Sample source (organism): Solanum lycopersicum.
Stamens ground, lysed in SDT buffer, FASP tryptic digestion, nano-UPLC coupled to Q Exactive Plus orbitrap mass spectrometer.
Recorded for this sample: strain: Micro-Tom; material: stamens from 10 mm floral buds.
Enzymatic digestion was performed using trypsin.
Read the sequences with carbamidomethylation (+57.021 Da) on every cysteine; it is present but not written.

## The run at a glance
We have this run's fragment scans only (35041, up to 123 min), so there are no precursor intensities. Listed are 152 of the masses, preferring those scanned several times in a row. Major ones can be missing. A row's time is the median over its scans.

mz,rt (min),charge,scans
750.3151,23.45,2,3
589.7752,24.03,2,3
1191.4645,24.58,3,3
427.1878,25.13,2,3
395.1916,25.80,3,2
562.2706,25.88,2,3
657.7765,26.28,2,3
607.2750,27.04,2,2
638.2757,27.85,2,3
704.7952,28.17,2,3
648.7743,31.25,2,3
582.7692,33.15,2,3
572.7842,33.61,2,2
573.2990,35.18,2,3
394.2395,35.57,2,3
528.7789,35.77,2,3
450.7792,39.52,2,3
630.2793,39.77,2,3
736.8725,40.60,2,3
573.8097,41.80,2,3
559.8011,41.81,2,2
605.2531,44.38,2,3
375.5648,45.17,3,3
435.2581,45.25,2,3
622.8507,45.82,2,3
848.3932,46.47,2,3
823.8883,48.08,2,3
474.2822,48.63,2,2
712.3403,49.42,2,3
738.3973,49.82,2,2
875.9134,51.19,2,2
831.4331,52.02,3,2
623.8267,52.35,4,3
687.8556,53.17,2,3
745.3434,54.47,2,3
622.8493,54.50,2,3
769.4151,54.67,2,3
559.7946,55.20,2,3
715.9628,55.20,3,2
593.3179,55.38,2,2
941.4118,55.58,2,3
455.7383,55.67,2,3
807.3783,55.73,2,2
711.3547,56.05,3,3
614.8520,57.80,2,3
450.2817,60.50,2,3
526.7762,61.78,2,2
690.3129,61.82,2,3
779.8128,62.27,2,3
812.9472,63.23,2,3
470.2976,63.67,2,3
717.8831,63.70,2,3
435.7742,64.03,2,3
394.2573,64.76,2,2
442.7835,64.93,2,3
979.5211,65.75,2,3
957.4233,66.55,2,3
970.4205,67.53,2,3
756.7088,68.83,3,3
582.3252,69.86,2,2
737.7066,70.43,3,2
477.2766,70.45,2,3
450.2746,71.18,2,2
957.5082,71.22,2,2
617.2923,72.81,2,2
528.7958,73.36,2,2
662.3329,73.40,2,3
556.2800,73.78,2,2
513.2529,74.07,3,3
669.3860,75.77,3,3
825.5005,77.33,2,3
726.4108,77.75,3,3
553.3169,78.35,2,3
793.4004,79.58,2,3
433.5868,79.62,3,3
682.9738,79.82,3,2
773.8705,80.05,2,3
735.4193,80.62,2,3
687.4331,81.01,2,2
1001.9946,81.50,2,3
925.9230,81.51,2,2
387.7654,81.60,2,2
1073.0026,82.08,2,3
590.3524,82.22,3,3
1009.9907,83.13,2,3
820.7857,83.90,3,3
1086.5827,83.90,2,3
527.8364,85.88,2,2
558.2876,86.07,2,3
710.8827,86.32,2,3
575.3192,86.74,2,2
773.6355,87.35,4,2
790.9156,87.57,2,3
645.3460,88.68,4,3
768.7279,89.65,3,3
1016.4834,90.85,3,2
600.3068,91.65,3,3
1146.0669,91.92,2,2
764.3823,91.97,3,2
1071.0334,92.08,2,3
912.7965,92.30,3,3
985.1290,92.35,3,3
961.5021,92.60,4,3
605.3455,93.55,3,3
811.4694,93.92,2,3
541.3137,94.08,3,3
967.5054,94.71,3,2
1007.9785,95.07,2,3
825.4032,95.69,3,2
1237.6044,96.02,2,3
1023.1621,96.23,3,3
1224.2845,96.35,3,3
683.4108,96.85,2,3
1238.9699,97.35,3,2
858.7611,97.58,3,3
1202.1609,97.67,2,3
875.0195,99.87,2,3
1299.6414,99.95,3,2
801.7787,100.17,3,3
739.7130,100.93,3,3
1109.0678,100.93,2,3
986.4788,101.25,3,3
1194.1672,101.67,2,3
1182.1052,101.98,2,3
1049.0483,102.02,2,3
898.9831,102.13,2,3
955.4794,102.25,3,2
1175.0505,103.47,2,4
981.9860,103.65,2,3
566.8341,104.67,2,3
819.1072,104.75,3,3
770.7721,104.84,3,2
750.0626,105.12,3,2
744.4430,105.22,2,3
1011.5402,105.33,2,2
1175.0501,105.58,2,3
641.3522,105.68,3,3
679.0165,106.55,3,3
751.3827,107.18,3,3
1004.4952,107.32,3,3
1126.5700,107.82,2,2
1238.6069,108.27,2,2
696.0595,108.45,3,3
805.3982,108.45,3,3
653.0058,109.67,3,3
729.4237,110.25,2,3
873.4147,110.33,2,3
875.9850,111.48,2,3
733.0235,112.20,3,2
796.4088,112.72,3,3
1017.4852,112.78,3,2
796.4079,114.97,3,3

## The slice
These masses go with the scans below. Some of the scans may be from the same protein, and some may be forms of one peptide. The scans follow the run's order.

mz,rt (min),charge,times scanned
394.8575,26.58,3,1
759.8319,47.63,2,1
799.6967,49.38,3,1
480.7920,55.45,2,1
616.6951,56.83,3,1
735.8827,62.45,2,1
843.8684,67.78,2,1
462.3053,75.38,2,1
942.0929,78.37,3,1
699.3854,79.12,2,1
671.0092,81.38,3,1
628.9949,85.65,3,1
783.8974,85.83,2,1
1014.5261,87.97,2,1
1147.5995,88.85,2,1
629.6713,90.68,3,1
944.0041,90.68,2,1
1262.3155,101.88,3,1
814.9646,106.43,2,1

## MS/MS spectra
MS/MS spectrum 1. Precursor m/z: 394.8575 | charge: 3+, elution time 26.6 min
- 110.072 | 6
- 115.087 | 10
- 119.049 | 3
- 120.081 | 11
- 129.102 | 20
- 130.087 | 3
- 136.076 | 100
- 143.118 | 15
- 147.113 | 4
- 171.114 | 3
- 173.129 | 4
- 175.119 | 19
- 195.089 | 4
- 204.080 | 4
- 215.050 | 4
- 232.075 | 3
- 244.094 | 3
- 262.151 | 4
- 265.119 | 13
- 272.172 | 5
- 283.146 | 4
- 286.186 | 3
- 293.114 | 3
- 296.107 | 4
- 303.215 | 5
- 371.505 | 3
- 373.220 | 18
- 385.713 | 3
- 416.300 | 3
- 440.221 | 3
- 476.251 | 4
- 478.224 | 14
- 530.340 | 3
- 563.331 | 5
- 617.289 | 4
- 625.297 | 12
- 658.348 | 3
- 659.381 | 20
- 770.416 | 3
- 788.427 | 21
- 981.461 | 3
Potential peptides: {"ACYEENIKR": "99%"}
From: Dihydroflavonol 4-reductase (A0A3Q7G8S3)
Peak labels: [(136.076, "imm Y"), (788.427, "y6+"), (659.381, "y5+"), (175.119, "y1+"), (265.119, "int(YE-CO)"), (303.215, "y2+"), (476.251, "y7++"), (204.080, "a2+"), (770.416, "y6-H2O+"), (416.300, "y3+"), (232.075, "b2+"), (293.114, "int(YE)"), (530.340, "y4+"), (385.713, "y6-H2O++"), (244.094, "int(EN)"), (286.186, "y2-NH3+")]

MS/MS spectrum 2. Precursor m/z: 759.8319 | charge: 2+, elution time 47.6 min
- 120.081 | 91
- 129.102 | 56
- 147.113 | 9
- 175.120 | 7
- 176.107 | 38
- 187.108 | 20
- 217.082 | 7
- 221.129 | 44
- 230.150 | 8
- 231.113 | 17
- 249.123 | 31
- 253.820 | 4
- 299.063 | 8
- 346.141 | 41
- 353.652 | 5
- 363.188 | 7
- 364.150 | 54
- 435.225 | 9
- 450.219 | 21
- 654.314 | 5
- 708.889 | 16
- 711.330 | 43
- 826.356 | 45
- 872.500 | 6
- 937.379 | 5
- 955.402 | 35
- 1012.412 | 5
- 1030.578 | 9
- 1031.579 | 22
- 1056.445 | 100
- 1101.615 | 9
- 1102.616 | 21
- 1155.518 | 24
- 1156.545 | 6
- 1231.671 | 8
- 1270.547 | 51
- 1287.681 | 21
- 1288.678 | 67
Potential peptides: {"FTDVTEDGGFSSEK": "99%"}
From: Dihydroflavonol 4-reductase (A0A3Q7G8S3)
Peak labels: [(1056.445, "y10+"), (120.081, "imm F"), (129.102, "y1-H2O+"), (364.150, "b3+"), (1270.547, "y12+"), (826.356, "y8+"), (221.129, "a2+"), (711.330, "y7+"), (346.141, "b3-H2O+"), (955.402, "y9+"), (249.123, "b2+"), (1155.518, "y11+"), (450.219, "y4+"), (231.113, "b2-H2O+"), (147.113, "y1+"), (217.082, "int(TD)"), (363.188, "y3+"), (937.379, "y9-H2O+"), (654.314, "y6+")]

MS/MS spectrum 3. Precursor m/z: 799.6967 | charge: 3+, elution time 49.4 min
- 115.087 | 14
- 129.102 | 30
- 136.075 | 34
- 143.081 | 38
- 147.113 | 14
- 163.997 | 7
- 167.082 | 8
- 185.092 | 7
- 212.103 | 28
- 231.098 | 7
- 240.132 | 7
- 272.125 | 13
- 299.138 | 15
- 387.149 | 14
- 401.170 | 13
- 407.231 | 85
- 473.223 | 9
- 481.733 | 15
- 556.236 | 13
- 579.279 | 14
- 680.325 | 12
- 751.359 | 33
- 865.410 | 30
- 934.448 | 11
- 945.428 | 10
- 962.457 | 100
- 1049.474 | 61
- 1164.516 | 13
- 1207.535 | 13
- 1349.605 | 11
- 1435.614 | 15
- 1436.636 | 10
Potential peptides: {"AAEELEKYDPSSDPNATGDPYK": "99%"}
From: RRM domain-containing protein (A0A3Q7F9R0)
Peak labels: [(962.457, "y9+"), (407.231, "y3+"), (1049.474, "b9+"), (143.081, "b2+"), (136.075, "imm Y"), (751.359, "y7+"), (129.102, "y1-H2O+"), (865.410, "y8+"), (212.103, "int(PN)"), (1435.614, "b13+"), (481.733, "y9++"), (387.149, "int(DPSS)"), (147.113, "y1+"), (579.279, "y5+"), (115.087, "a2+"), (272.125, "b3+"), (1164.516, "y11+"), (401.170, "b4+"), (556.236, "int(PNATGD)"), (680.325, "y6+"), (934.448, "b8+"), (945.428, "y9-NH3+"), (473.223, "y9-NH3++"), (167.082, "int(PS-H2O)"), (185.092, "int(PS)")]

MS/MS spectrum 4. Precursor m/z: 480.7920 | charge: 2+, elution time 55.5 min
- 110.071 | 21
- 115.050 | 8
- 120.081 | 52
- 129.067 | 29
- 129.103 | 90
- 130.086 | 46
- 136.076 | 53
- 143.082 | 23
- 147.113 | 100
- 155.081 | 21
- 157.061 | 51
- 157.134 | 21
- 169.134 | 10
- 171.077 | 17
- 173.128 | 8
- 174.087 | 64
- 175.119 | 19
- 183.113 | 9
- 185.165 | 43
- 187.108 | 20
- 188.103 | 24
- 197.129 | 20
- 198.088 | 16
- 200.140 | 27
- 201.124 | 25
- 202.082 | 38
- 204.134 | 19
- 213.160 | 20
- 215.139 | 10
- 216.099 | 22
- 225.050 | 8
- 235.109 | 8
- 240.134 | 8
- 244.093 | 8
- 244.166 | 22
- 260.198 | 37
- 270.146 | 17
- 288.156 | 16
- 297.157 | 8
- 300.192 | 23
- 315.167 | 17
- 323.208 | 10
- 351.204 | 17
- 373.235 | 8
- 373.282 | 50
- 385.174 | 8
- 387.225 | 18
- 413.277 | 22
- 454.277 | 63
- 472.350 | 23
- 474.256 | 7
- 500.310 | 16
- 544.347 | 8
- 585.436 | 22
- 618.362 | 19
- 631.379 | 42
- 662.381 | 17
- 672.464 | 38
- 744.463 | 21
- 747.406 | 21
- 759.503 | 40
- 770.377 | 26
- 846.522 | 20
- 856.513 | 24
Potential peptides: {"NSSSLVLIK": "99%"}
From: Dihydroflavonol 4-reductase (A0A3Q7G8S3)
Peak labels: [(147.113, "y1+"), (129.103, "y1-H2O+"), (174.087, "a2+"), (373.282, "y3+"), (130.086, "y1-NH3+"), (759.503, "y7+"), (202.082, "b2+"), (672.464, "y6+"), (260.198, "y2+"), (300.192, "int(SLV)"), (472.350, "y4+"), (413.277, "int(SLVL)"), (585.436, "y5+"), (387.225, "int(SSLV)"), (270.146, "int(SSL-H2O)"), (288.156, "int(SSL)")]

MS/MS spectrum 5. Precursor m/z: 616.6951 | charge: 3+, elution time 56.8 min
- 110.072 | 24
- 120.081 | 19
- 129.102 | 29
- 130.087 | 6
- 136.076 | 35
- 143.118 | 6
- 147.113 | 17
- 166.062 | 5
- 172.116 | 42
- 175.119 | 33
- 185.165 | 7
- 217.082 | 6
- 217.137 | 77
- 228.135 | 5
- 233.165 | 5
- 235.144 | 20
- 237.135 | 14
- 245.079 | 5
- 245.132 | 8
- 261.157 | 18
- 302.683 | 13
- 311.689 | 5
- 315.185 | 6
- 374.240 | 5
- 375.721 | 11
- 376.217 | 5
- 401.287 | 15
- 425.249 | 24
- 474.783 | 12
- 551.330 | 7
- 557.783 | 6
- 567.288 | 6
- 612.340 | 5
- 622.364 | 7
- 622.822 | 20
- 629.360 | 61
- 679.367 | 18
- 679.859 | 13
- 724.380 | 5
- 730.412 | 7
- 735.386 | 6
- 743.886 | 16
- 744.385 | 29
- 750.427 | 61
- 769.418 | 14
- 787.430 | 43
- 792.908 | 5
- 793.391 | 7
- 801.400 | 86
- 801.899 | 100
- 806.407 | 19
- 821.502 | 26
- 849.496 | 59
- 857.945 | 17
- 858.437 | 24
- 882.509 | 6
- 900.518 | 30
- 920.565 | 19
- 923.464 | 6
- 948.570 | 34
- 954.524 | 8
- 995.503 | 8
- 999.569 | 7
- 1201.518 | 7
Potential peptides: {"RPPVTAQVVIGTPGTINK": "99%"}
From: Dihydroflavonol 4-reductase (A0A3Q7G8S3)
Peak labels: [(629.360, "y6+"), (750.427, "b7+"), (849.496, "b8+"), (787.430, "y8+"), (948.570, "b9+"), (900.518, "y9+"), (129.102, "y1-H2O+"), (821.502, "a8+"), (425.249, "b8++"), (920.565, "a9+"), (261.157, "y2+"), (147.113, "y1+"), (769.418, "y8-H2O+"), (237.135, "b2-NH3+"), (302.683, "b6-H2O++"), (474.783, "b9++"), (375.721, "b7++"), (551.330, "b5+"), (999.569, "y10+"), (622.364, "b6+"), (730.412, "y7+"), (882.509, "y9-H2O+"), (315.185, "y6++"), (130.087, "y1-NH3+"), (311.689, "b6++"), (612.340, "y6-NH3+"), (374.240, "y3+")]

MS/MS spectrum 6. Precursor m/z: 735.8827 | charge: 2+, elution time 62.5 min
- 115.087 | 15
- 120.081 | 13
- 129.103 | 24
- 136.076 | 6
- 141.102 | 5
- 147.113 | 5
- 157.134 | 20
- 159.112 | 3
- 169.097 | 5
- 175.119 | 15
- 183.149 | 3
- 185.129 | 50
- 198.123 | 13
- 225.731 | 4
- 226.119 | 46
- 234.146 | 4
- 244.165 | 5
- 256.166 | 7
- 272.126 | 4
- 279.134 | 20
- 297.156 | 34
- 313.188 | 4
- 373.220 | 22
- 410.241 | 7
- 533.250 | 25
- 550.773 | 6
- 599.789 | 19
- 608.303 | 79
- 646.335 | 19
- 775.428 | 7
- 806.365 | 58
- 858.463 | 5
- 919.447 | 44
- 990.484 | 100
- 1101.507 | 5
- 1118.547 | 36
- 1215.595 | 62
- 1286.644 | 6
Potential peptides: {"LAAPQALCICPTR": "99%"}
From: Dihydroflavonol 4-reductase (A0A3Q7G8S3)
Peak labels: [(990.484, "y8+"), (608.303, "y10++"), (1215.595, "y10+"), (806.365, "y6+"), (185.129, "b2+"), (226.119, "int(PQ)"), (919.447, "y7+"), (1118.547, "y9+"), (297.156, "int(APQ)"), (533.250, "y4+"), (373.220, "y3+"), (157.134, "a2+"), (599.789, "y10-NH3++"), (646.335, "y5+"), (175.119, "y1+"), (198.123, "int(PQ-CO)"), (256.166, "b3+"), (410.241, "int(PQAL)"), (550.773, "y9-H2O++"), (1286.644, "y11+"), (169.097, "int(AP)"), (141.102, "int(AP-CO)"), (313.188, "int(QAL)")]

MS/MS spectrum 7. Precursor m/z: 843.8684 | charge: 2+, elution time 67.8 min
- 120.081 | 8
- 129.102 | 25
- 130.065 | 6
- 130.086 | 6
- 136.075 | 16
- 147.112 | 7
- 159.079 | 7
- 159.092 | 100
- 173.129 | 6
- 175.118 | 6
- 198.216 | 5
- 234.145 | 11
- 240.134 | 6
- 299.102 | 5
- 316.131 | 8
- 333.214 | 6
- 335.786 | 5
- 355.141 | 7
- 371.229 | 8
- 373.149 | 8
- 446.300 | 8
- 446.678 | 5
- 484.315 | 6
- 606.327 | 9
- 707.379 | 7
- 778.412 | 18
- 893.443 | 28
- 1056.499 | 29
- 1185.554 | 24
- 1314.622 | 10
Potential peptides: {"ADWEEYDATCLVSK": "99%"}
From: S-formylglutathione hydrolase (LOC101260331, A0A3Q7FYL1)
Peak labels: [(159.092, "imm W"), (1056.499, "y9+"), (893.443, "y8+"), (129.102, "y1-H2O+"), (1185.554, "y10+"), (778.412, "y7+"), (136.075, "imm Y"), (234.145, "y2+"), (606.327, "y5+"), (316.131, "int(WE)"), (373.149, "b3+"), (446.300, "y4+"), (159.079, "a2+"), (707.379, "y6+"), (147.112, "y1+"), (355.141, "b3-H2O+"), (333.214, "y3+"), (130.086, "y1-NH3+")]

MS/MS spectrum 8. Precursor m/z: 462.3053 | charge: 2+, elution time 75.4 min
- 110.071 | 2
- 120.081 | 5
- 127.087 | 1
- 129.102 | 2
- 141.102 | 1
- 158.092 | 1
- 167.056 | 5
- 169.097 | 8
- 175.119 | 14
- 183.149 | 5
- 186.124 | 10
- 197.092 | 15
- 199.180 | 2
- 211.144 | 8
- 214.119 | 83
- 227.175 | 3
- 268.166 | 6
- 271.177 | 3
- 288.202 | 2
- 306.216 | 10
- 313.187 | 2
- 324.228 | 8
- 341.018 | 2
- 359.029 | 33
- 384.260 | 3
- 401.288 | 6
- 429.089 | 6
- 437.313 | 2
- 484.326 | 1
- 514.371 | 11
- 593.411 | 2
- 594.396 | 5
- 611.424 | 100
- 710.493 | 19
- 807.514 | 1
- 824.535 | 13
Potential peptides: {"VNVPLLLR": "99%"}
From: S-formylglutathione hydrolase (LOC101260331, A0A3Q7FYL1)
Peak labels: [(611.424, "y5+"), (214.119, "b2+"), (710.493, "y6+"), (197.092, "b2-NH3+"), (175.119, "y1+"), (824.535, "y7+"), (514.371, "y4+"), (306.216, "y5++"), (186.124, "a2+"), (324.228, "int(PLL)"), (211.144, "int(PL)"), (401.288, "y3+"), (594.396, "y5-NH3+"), (183.149, "int(PL-CO)"), (384.260, "y3-NH3+"), (271.177, "y2-NH3+"), (227.175, "int(LL)"), (313.187, "b3+"), (288.202, "y2+"), (199.180, "int(LL-CO)"), (437.313, "int(PLLL)"), (158.092, "y1-NH3+"), (807.514, "y7-NH3+")]

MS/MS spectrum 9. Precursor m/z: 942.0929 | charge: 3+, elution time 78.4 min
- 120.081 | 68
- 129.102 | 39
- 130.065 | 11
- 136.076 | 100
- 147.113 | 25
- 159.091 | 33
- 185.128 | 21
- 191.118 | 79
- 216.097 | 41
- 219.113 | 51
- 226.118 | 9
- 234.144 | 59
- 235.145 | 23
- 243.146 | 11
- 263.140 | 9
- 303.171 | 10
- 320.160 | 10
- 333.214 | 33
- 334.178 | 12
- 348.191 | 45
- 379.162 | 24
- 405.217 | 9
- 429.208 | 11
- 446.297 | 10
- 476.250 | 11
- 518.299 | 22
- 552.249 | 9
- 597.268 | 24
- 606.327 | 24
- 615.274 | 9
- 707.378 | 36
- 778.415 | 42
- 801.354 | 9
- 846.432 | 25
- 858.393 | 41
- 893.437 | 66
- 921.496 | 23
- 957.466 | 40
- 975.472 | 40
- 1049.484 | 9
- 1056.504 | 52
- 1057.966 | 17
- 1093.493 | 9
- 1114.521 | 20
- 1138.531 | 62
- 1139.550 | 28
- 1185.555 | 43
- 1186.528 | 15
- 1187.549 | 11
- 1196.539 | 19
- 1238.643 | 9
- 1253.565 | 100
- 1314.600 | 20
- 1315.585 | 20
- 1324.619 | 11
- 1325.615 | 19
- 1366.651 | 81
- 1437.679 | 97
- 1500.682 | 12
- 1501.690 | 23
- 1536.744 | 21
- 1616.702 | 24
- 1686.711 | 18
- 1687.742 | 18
Compared with scan 7, the neutral mass is about 1137.53 Da heavier. Recurring here: that scan's y3+, y4+, y5+, y6+, y7+, y8+, y9+ and y10+.
Potential peptides: {"AFTNYLGENKADWEEYDATCLVSK": "99%"}
From: S-formylglutathione hydrolase (LOC101260331, A0A3Q7FYL1)
Peak labels: [(136.076, "imm Y"), (191.118, "a2+"), (120.081, "imm F"), (893.437, "y8+"), (234.144, "y2+"), (1056.504, "y9+"), (219.113, "b2+"), (1185.555, "y10+"), (778.415, "y7+"), (216.097, "int(TN)"), (129.102, "y1-H2O+"), (707.378, "y6+"), (159.091, "imm W"), (333.214, "y3+"), (147.113, "y1+"), (597.268, "b5+"), (379.162, "int(TNY)"), (606.327, "y5+"), (1114.521, "y19++"), (1314.600, "y11+"), (1686.711, "y14+"), (1057.966, "y18++"), (334.178, "int(YLG)"), (1500.682, "y12+"), (243.146, "int(NK)"), (429.208, "int(GENK)"), (1324.619, "b12+"), (1187.549, "y20-NH3++"), (320.160, "b3+"), (446.297, "y4+")]
Probably mixed in: LAYVALDYEQEIETAR/2 at m/z 942.47, with b2+ 185.128, b3+ 348.191, y4+ 476.250, b5+ 518.299, y7+ 846.432, y8+ 975.472, y9+ 1138.531, y10+ 1253.565, y11+ 1366.651, y12+ 1437.679

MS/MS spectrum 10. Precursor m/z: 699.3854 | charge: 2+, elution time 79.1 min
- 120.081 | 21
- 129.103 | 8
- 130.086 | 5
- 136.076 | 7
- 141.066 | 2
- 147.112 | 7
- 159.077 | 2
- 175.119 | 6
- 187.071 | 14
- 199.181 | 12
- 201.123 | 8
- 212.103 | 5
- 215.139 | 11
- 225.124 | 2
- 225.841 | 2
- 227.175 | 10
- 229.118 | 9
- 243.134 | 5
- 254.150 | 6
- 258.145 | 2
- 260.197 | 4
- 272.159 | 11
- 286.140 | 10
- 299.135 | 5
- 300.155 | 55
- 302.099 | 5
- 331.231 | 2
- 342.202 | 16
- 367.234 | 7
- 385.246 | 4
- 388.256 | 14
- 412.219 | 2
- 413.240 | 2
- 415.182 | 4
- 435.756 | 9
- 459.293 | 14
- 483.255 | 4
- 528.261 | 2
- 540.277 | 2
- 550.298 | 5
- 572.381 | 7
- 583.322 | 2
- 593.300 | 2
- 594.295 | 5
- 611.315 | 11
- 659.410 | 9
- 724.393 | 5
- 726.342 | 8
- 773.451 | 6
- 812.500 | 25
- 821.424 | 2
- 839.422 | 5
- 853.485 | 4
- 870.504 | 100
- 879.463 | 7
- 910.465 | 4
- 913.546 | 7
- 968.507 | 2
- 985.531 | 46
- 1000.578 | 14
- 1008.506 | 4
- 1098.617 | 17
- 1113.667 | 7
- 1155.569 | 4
Potential peptides: {"ADLLDPNSLAGAIK": "99%"}
From: Dihydroflavonol 4-reductase (A0A3Q7G8S3)
Peak labels: [(870.504, "y9+"), (300.155, "b3+"), (985.531, "y10+"), (1098.617, "y11+"), (342.202, "int(DLL)"), (459.293, "y5+"), (388.256, "y4+"), (187.071, "b2+"), (199.181, "int(LL-CO)"), (272.159, "a3+"), (227.175, "int(LL)"), (435.756, "y9++"), (229.118, "int(DL)"), (659.410, "y7+"), (129.103, "y1-H2O+"), (201.123, "int(SL)"), (147.112, "y1+"), (572.381, "y6+"), (773.451, "y8+"), (299.135, "int(PNS)"), (130.086, "y1-NH3+"), (212.103, "int(PN)"), (260.197, "y2+"), (853.485, "y9-NH3+"), (483.255, "int(PNSLA)"), (385.246, "a4+"), (968.507, "y10-NH3+"), (412.219, "int(PNSL)"), (331.231, "y3+"), (528.261, "b5+"), (540.277, "int(PNSLAG)"), (159.077, "a2+"), (413.240, "b4+")]
Probably mixed in: ELFEDTLGFGAAK/2 at m/z 699.35, with b2+ 243.134, y6+ 550.298, y9+ 879.463, y10+ 1008.506, y11+ 1155.569

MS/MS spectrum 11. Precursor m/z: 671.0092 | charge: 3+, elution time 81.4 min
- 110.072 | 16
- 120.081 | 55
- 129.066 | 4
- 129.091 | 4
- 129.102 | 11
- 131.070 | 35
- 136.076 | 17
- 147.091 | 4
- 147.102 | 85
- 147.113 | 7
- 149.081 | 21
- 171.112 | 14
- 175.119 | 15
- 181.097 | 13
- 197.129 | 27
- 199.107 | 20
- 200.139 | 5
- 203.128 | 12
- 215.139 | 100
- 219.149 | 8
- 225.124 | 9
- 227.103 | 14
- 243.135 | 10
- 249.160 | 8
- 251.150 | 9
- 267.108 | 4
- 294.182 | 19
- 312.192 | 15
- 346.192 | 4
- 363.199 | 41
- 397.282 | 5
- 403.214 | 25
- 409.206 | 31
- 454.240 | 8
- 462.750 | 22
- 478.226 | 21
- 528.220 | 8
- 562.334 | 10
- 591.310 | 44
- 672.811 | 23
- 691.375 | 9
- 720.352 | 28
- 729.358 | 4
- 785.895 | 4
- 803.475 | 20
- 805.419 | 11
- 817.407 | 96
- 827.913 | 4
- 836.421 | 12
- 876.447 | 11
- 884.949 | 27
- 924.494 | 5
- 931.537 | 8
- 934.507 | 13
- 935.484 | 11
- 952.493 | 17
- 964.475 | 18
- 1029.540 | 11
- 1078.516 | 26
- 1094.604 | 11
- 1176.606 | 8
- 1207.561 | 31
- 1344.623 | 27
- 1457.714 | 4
Potential peptides: {"ELPTLLHENFPELDTSR": "99%"}
From: S-formylglutathione hydrolase (LOC101260331, A0A3Q7FYL1)
Peak labels: [(215.139, "a2+"), (817.407, "y7+"), (120.081, "imm F"), (591.310, "y5+"), (363.199, "y3+"), (1207.561, "y10+"), (409.206, "y7++"), (720.352, "y6+"), (884.949, "y15++"), (1344.623, "y11+"), (1078.516, "y9+"), (672.811, "y11++"), (478.226, "y4+"), (199.107, "int(PT)"), (964.475, "y8+"), (110.072, "imm H"), (312.192, "a3+"), (175.119, "y1+"), (171.112, "int(PT-CO)"), (227.103, "int(PE)"), (181.097, "int(PT-H2O)"), (836.421, "y14++"), (1029.540, "b9-H2O+"), (243.135, "b2+"), (562.334, "int(PTLLH)"), (225.124, "b2-H2O+"), (251.150, "int(LH)"), (691.375, "int(PTLLHE)"), (528.220, "int(HENF)"), (1176.606, "b10-H2O+"), (1457.714, "y12+"), (729.358, "y12++"), (827.913, "y14-NH3++"), (267.108, "int(HE)"), (785.895, "y13++")]

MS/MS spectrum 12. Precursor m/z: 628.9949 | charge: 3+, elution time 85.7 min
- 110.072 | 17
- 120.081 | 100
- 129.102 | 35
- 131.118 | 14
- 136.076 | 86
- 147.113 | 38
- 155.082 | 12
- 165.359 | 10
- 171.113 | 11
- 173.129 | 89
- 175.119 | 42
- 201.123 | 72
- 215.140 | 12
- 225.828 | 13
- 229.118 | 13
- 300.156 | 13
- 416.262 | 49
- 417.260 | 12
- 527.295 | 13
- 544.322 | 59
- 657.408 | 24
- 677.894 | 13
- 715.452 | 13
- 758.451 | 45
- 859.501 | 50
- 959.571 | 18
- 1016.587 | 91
Potential peptides: {"SLVDYGYEVTTIQGALR": "90%"}
From: Dihydroflavonol 4-reductase (A0A3Q7G8S3)
Peak labels: [(173.129, "a2+"), (136.076, "imm Y"), (201.123, "b2+"), (544.322, "y5+"), (859.501, "y8+"), (416.262, "y4+"), (758.451, "y7+"), (175.119, "y1+"), (657.408, "y6+"), (527.295, "y5-NH3+"), (229.118, "int(EV)"), (215.140, "int(TI)")]

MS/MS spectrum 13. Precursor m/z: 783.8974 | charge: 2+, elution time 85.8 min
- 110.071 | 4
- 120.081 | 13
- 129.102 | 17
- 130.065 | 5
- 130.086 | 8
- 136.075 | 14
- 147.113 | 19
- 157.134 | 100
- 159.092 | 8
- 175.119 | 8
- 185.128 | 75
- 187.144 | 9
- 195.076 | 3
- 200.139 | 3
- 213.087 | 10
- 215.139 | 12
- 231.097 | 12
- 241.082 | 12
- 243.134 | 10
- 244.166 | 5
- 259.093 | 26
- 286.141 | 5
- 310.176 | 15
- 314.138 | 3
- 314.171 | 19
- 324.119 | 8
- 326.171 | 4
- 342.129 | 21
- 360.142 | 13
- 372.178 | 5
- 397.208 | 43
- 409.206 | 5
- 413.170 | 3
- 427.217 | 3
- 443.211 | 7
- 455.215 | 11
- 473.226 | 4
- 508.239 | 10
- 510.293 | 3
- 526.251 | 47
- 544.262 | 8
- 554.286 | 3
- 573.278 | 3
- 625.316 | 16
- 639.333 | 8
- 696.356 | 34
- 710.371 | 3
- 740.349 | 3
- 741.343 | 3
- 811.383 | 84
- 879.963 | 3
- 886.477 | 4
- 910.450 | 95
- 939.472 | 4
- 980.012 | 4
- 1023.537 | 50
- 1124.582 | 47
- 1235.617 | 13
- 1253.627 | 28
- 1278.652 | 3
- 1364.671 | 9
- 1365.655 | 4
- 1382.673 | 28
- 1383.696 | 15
Potential peptides: {"ALEETLVDAVESYK": "99%"}
From: Dihydroflavonol 4-reductase (A0A3Q7G8S3)
Peak labels: [(157.134, "a2+"), (910.450, "y8+"), (811.383, "y7+"), (185.128, "b2+"), (1023.537, "y9+"), (1124.582, "y10+"), (526.251, "y4+"), (397.208, "y3+"), (696.356, "y6+"), (1253.627, "y11+"), (1382.673, "y12+"), (259.093, "int(EE)"), (342.129, "int(EET-H2O)"), (314.171, "b3+"), (147.113, "y1+"), (129.102, "y1-H2O+"), (625.316, "y5+"), (310.176, "y2+"), (136.075, "imm Y"), (360.142, "int(EET)"), (1235.617, "y11-H2O+"), (231.097, "int(ET)"), (215.139, "int(TL)"), (241.082, "int(EE-H2O)"), (243.134, "int(LE)"), (508.239, "y4-H2O+"), (213.087, "int(ET-H2O)"), (187.144, "int(TL-CO)"), (130.086, "y1-NH3+"), (544.262, "b5+"), (639.333, "b6-H2O+"), (443.211, "b4+"), (372.178, "int(LEE)"), (286.141, "int(VDA)"), (473.226, "int(LEET)"), (554.286, "y10-NH3++")]

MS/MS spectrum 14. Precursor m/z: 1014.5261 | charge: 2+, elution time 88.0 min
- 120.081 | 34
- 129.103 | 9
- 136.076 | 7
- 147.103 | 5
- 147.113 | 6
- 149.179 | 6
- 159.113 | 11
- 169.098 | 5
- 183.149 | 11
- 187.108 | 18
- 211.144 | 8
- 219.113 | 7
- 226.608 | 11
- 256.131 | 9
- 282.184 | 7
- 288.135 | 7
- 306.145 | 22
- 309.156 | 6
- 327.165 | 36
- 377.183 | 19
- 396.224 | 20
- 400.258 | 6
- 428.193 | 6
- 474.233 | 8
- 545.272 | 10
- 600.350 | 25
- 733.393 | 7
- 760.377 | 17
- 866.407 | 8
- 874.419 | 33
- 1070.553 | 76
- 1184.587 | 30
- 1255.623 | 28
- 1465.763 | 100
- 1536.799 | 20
Potential peptides: {"SVSAFAPIANPVNCPWGLK": "99%"}
From: S-formylglutathione hydrolase (LOC101260331, A0A3Q7FYL1)
Peak labels: [(1465.763, "y13+"), (1070.553, "y9+"), (327.165, "b4-H2O+"), (120.081, "imm F"), (874.419, "y7+"), (1184.587, "y10+"), (1255.623, "y11+"), (600.350, "y5+"), (306.145, "int(SAF)"), (1536.799, "y14+"), (396.224, "int(PIAN)"), (377.183, "int(SAFA)"), (187.108, "b2+"), (760.377, "y6+"), (159.113, "a2+"), (183.149, "int(PI-CO)"), (545.272, "b6-H2O+"), (256.131, "b3-H2O+"), (129.103, "y1-H2O+"), (211.144, "int(PI)"), (474.233, "b5-H2O+"), (282.184, "int(API)"), (288.135, "int(SAF-H2O)"), (219.113, "int(AF)"), (733.393, "y13++"), (147.113, "y1+"), (169.098, "b2-H2O+")]

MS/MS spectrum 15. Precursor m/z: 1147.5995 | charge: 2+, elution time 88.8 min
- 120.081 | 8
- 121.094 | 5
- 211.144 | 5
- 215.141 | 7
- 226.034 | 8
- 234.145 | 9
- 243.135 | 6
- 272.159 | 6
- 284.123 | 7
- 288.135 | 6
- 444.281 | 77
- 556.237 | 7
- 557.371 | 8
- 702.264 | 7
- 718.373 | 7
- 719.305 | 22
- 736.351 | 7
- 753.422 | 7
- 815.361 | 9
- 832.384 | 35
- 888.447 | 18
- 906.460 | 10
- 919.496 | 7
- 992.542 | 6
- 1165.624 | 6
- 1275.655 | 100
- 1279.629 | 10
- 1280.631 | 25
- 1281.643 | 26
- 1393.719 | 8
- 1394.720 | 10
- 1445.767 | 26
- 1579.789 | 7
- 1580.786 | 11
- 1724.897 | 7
Potential peptides: {"FTGITSELGIPADSANYIPISK": "90%"}
From: Dihydroflavonol 4-reductase (A0A3Q7G8S3)
Peak labels: [(1275.655, "y12+"), (444.281, "y4+"), (1445.767, "y14+"), (888.447, "b9-H2O+"), (906.460, "b9+"), (234.145, "y2+"), (120.081, "imm F"), (557.371, "y5+"), (556.237, "int(PADSAN)"), (736.351, "b7+"), (215.141, "int(IT)"), (284.123, "int(PAD)"), (288.135, "b3-H2O+"), (992.542, "y9+"), (243.135, "int(EL)"), (272.159, "int(TGI)"), (211.144, "int(IP)")]

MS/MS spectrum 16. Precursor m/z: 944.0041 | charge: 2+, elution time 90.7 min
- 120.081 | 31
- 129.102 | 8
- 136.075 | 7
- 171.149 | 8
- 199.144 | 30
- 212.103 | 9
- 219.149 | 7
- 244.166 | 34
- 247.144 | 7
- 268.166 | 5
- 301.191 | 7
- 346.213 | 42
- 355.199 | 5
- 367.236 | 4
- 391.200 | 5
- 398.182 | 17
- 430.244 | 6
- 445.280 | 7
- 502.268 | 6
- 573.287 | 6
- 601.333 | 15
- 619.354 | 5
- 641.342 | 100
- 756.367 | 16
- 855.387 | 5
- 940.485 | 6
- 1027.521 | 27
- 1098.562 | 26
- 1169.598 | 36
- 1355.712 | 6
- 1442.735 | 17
Potential peptides: {"VVFVSSVAASALDPNWPK": "99%"}
From: Dihydroflavonol 4-reductase (A0A3Q7G8S3)
Peak labels: [(641.342, "y5+"), (346.213, "b3+"), (1169.598, "y11+"), (244.166, "y2+"), (120.081, "imm F"), (199.144, "b2+"), (1027.521, "y9+"), (1098.562, "y10+"), (1442.735, "y14+"), (398.182, "int(PNW)"), (756.367, "y6+"), (601.333, "b6-H2O+"), (212.103, "int(PN)"), (171.149, "a2+"), (129.102, "y1-H2O+"), (445.280, "b4+"), (247.144, "int(VF)"), (219.149, "int(VF-CO)"), (940.485, "y8+"), (1355.712, "y13+"), (430.244, "y3+"), (619.354, "b6+")]

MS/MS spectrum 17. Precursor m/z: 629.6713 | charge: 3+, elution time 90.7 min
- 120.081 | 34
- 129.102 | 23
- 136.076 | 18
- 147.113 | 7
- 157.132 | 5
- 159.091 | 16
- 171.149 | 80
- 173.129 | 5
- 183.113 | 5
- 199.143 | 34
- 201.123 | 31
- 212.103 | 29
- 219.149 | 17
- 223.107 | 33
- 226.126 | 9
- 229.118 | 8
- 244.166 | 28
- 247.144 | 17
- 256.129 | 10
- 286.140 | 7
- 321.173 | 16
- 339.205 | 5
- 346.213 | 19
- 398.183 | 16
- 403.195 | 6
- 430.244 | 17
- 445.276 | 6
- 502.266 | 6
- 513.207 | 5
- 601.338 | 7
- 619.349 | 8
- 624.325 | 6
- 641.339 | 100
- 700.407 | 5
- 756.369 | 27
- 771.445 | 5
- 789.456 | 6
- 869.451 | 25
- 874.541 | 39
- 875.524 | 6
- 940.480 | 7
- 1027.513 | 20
The same neutral mass as scan 16, at another charge and at about the same time. Shared peaks include that scan's b4+, b6+, y2+, y3+, y5+, y6+, y8+ and y9+.
Potential peptides: {"VVFVSSVAASALDPNWPK": "99%"}
From: Dihydroflavonol 4-reductase (A0A3Q7G8S3)
Peak labels: [(641.339, "y5+"), (171.149, "a2+"), (199.143, "b2+"), (120.081, "imm F"), (201.123, "int(LD-CO)"), (212.103, "int(PN)"), (244.166, "y2+"), (756.369, "y6+"), (869.451, "y7+"), (129.102, "y1-H2O+"), (1027.513, "y9+"), (346.213, "b3+"), (219.149, "int(VF-CO)"), (430.244, "y3+"), (247.144, "int(VF)"), (159.091, "imm W"), (321.173, "y5++"), (398.183, "int(PNW)"), (229.118, "int(LD)"), (619.349, "b6+"), (940.480, "y8+"), (601.338, "b6-H2O+"), (147.113, "y1+"), (445.276, "b4+"), (624.325, "y5-NH3+"), (789.456, "b8+"), (771.445, "b8-H2O+"), (513.207, "int(DPNW)"), (700.407, "b7-H2O+")]

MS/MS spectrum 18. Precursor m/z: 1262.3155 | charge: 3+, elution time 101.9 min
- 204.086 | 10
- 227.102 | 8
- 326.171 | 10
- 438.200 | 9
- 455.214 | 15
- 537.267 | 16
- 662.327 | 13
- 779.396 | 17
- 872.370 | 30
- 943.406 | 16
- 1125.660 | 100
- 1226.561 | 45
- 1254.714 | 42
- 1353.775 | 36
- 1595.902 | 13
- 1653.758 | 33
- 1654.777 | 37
Potential peptides: {"GCDGVFHVASPVPSGSVPNPEVELVEPAVNGTLNVLK": "60%"}
From: Dihydroflavonol 4-reductase (A0A3Q7G8S3), if the peptide is right
Peak labels: [(1125.660, "y11+"), (1226.561, "b12+"), (1254.714, "y12+"), (1353.775, "y13+"), (1653.758, "b17+"), (872.370, "b8+"), (943.406, "b9+"), (537.267, "int(PNPEV)"), (455.214, "int(PEVE)"), (1595.902, "y15+"), (326.171, "int(PEV)"), (438.200, "int(PNPE)"), (227.102, "int(PE)")]

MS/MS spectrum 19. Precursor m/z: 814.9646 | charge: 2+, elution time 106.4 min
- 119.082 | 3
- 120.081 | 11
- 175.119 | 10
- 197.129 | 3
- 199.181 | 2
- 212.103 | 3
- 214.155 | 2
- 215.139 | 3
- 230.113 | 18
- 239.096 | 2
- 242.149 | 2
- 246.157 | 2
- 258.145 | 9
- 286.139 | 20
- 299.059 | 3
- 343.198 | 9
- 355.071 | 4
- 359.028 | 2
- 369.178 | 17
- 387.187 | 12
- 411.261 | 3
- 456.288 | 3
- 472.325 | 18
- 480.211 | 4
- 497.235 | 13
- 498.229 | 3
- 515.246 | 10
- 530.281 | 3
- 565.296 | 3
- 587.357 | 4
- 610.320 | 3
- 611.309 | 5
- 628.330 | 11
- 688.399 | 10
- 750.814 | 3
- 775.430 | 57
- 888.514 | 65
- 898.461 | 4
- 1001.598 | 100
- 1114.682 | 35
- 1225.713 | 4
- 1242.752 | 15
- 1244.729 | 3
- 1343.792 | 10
Potential peptides: {"DGLTQILISTDLLAR": "99%"}
From: Dihydroflavonol 4-reductase (A0A3Q7G8S3)
Peak labels: [(1001.598, "y9+"), (888.514, "y8+"), (775.430, "y7+"), (1114.682, "y10+"), (286.139, "b3+"), (230.113, "int(TQ)"), (472.325, "y4+"), (369.178, "b4-H2O+"), (1242.752, "y11+"), (497.235, "b5-H2O+"), (387.187, "b4+"), (628.330, "b6+"), (515.246, "b5+"), (688.399, "y6+"), (175.119, "y1+"), (1343.792, "y12+"), (258.145, "a3+"), (343.198, "int(LTQ)"), (611.309, "b6-NH3+"), (587.357, "y5+"), (1225.713, "y11-NH3+"), (610.320, "b6-H2O+"), (197.129, "int(LT-H2O)"), (215.139, "int(LT)"), (212.103, "int(TQ-H2O)"), (214.155, "int(QI-CO)"), (242.149, "int(QI)"), (246.157, "y2+")]

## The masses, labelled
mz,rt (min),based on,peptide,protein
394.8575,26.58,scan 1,ACYEENIKR,Dihydroflavonol 4-reductase (A0A3Q7G8S3)
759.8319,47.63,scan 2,FTDVTEDGGFSSEK,Dihydroflavonol 4-reductase (A0A3Q7G8S3)
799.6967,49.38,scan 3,AAEELEKYDPSSDPNATGDPYK,RRM domain-containing protein (A0A3Q7F9R0)
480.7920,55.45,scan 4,NSSSLVLIK,Dihydroflavonol 4-reductase (A0A3Q7G8S3)
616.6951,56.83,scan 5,RPPVTAQVVIGTPGTINK,Dihydroflavonol 4-reductase (A0A3Q7G8S3)
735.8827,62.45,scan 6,LAAPQALCICPTR,Dihydroflavonol 4-reductase (A0A3Q7G8S3)
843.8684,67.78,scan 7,ADWEEYDATCLVSK,S-formylglutathione hydrolase (A0A3Q7FYL1)
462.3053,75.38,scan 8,VNVPLLLR,S-formylglutathione hydrolase (A0A3Q7FYL1)
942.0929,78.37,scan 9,AFTNYLGENKADWEEYDATCLVSK,S-formylglutathione hydrolase (A0A3Q7FYL1)
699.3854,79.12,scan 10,ADLLDPNSLAGAIK,Dihydroflavonol 4-reductase (A0A3Q7G8S3)
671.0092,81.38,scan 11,ELPTLLHENFPELDTSR,S-formylglutathione hydrolase (A0A3Q7FYL1)
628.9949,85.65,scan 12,SLVDYGYEVTTIQGALR,Dihydroflavonol 4-reductase (A0A3Q7G8S3)
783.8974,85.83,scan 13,ALEETLVDAVESYK,Dihydroflavonol 4-reductase (A0A3Q7G8S3)
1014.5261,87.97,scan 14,SVSAFAPIANPVNCPWGLK,S-formylglutathione hydrolase (A0A3Q7FYL1)
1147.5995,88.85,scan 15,FTGITSELGIPADSANYIPISK,Dihydroflavonol 4-reductase (A0A3Q7G8S3)
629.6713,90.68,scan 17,VVFVSSVAASALDPNWPK,Dihydroflavonol 4-reductase (A0A3Q7G8S3)
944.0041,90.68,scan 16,VVFVSSVAASALDPNWPK,Dihydroflavonol 4-reductase (A0A3Q7G8S3)
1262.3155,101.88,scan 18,GCDGVFHVASPVPSGSVPNPEVELVEPAVNGTLNVLK (uncertain),"Dihydroflavonol 4-reductase (A0A3Q7G8S3), if the peptide is right"
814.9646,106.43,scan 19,DGLTQILISTDLLAR,Dihydroflavonol 4-reductase (A0A3Q7G8S3)

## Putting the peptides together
- Scans 1, 2, 4, 5, 6, 10, 12, 13, 15, 16, 17 and 19: 11 peptides of Dihydroflavonol 4-reductase (A0A3Q7G8S3). These scans cover residues 160-172, 188-227, 365-381, 394-408, 536-549, 587-613, 684-692, 760-773 and 783-796 of its 802 residues. Scan 18 may belong here too.
- Scans 7, 8, 9, 11 and 14: 5 peptides of S-formylglutathione hydrolase (LOC101260331, A0A3Q7FYL1). These scans cover residues 129-145, 171-213 and 248-255 of its 284 residues.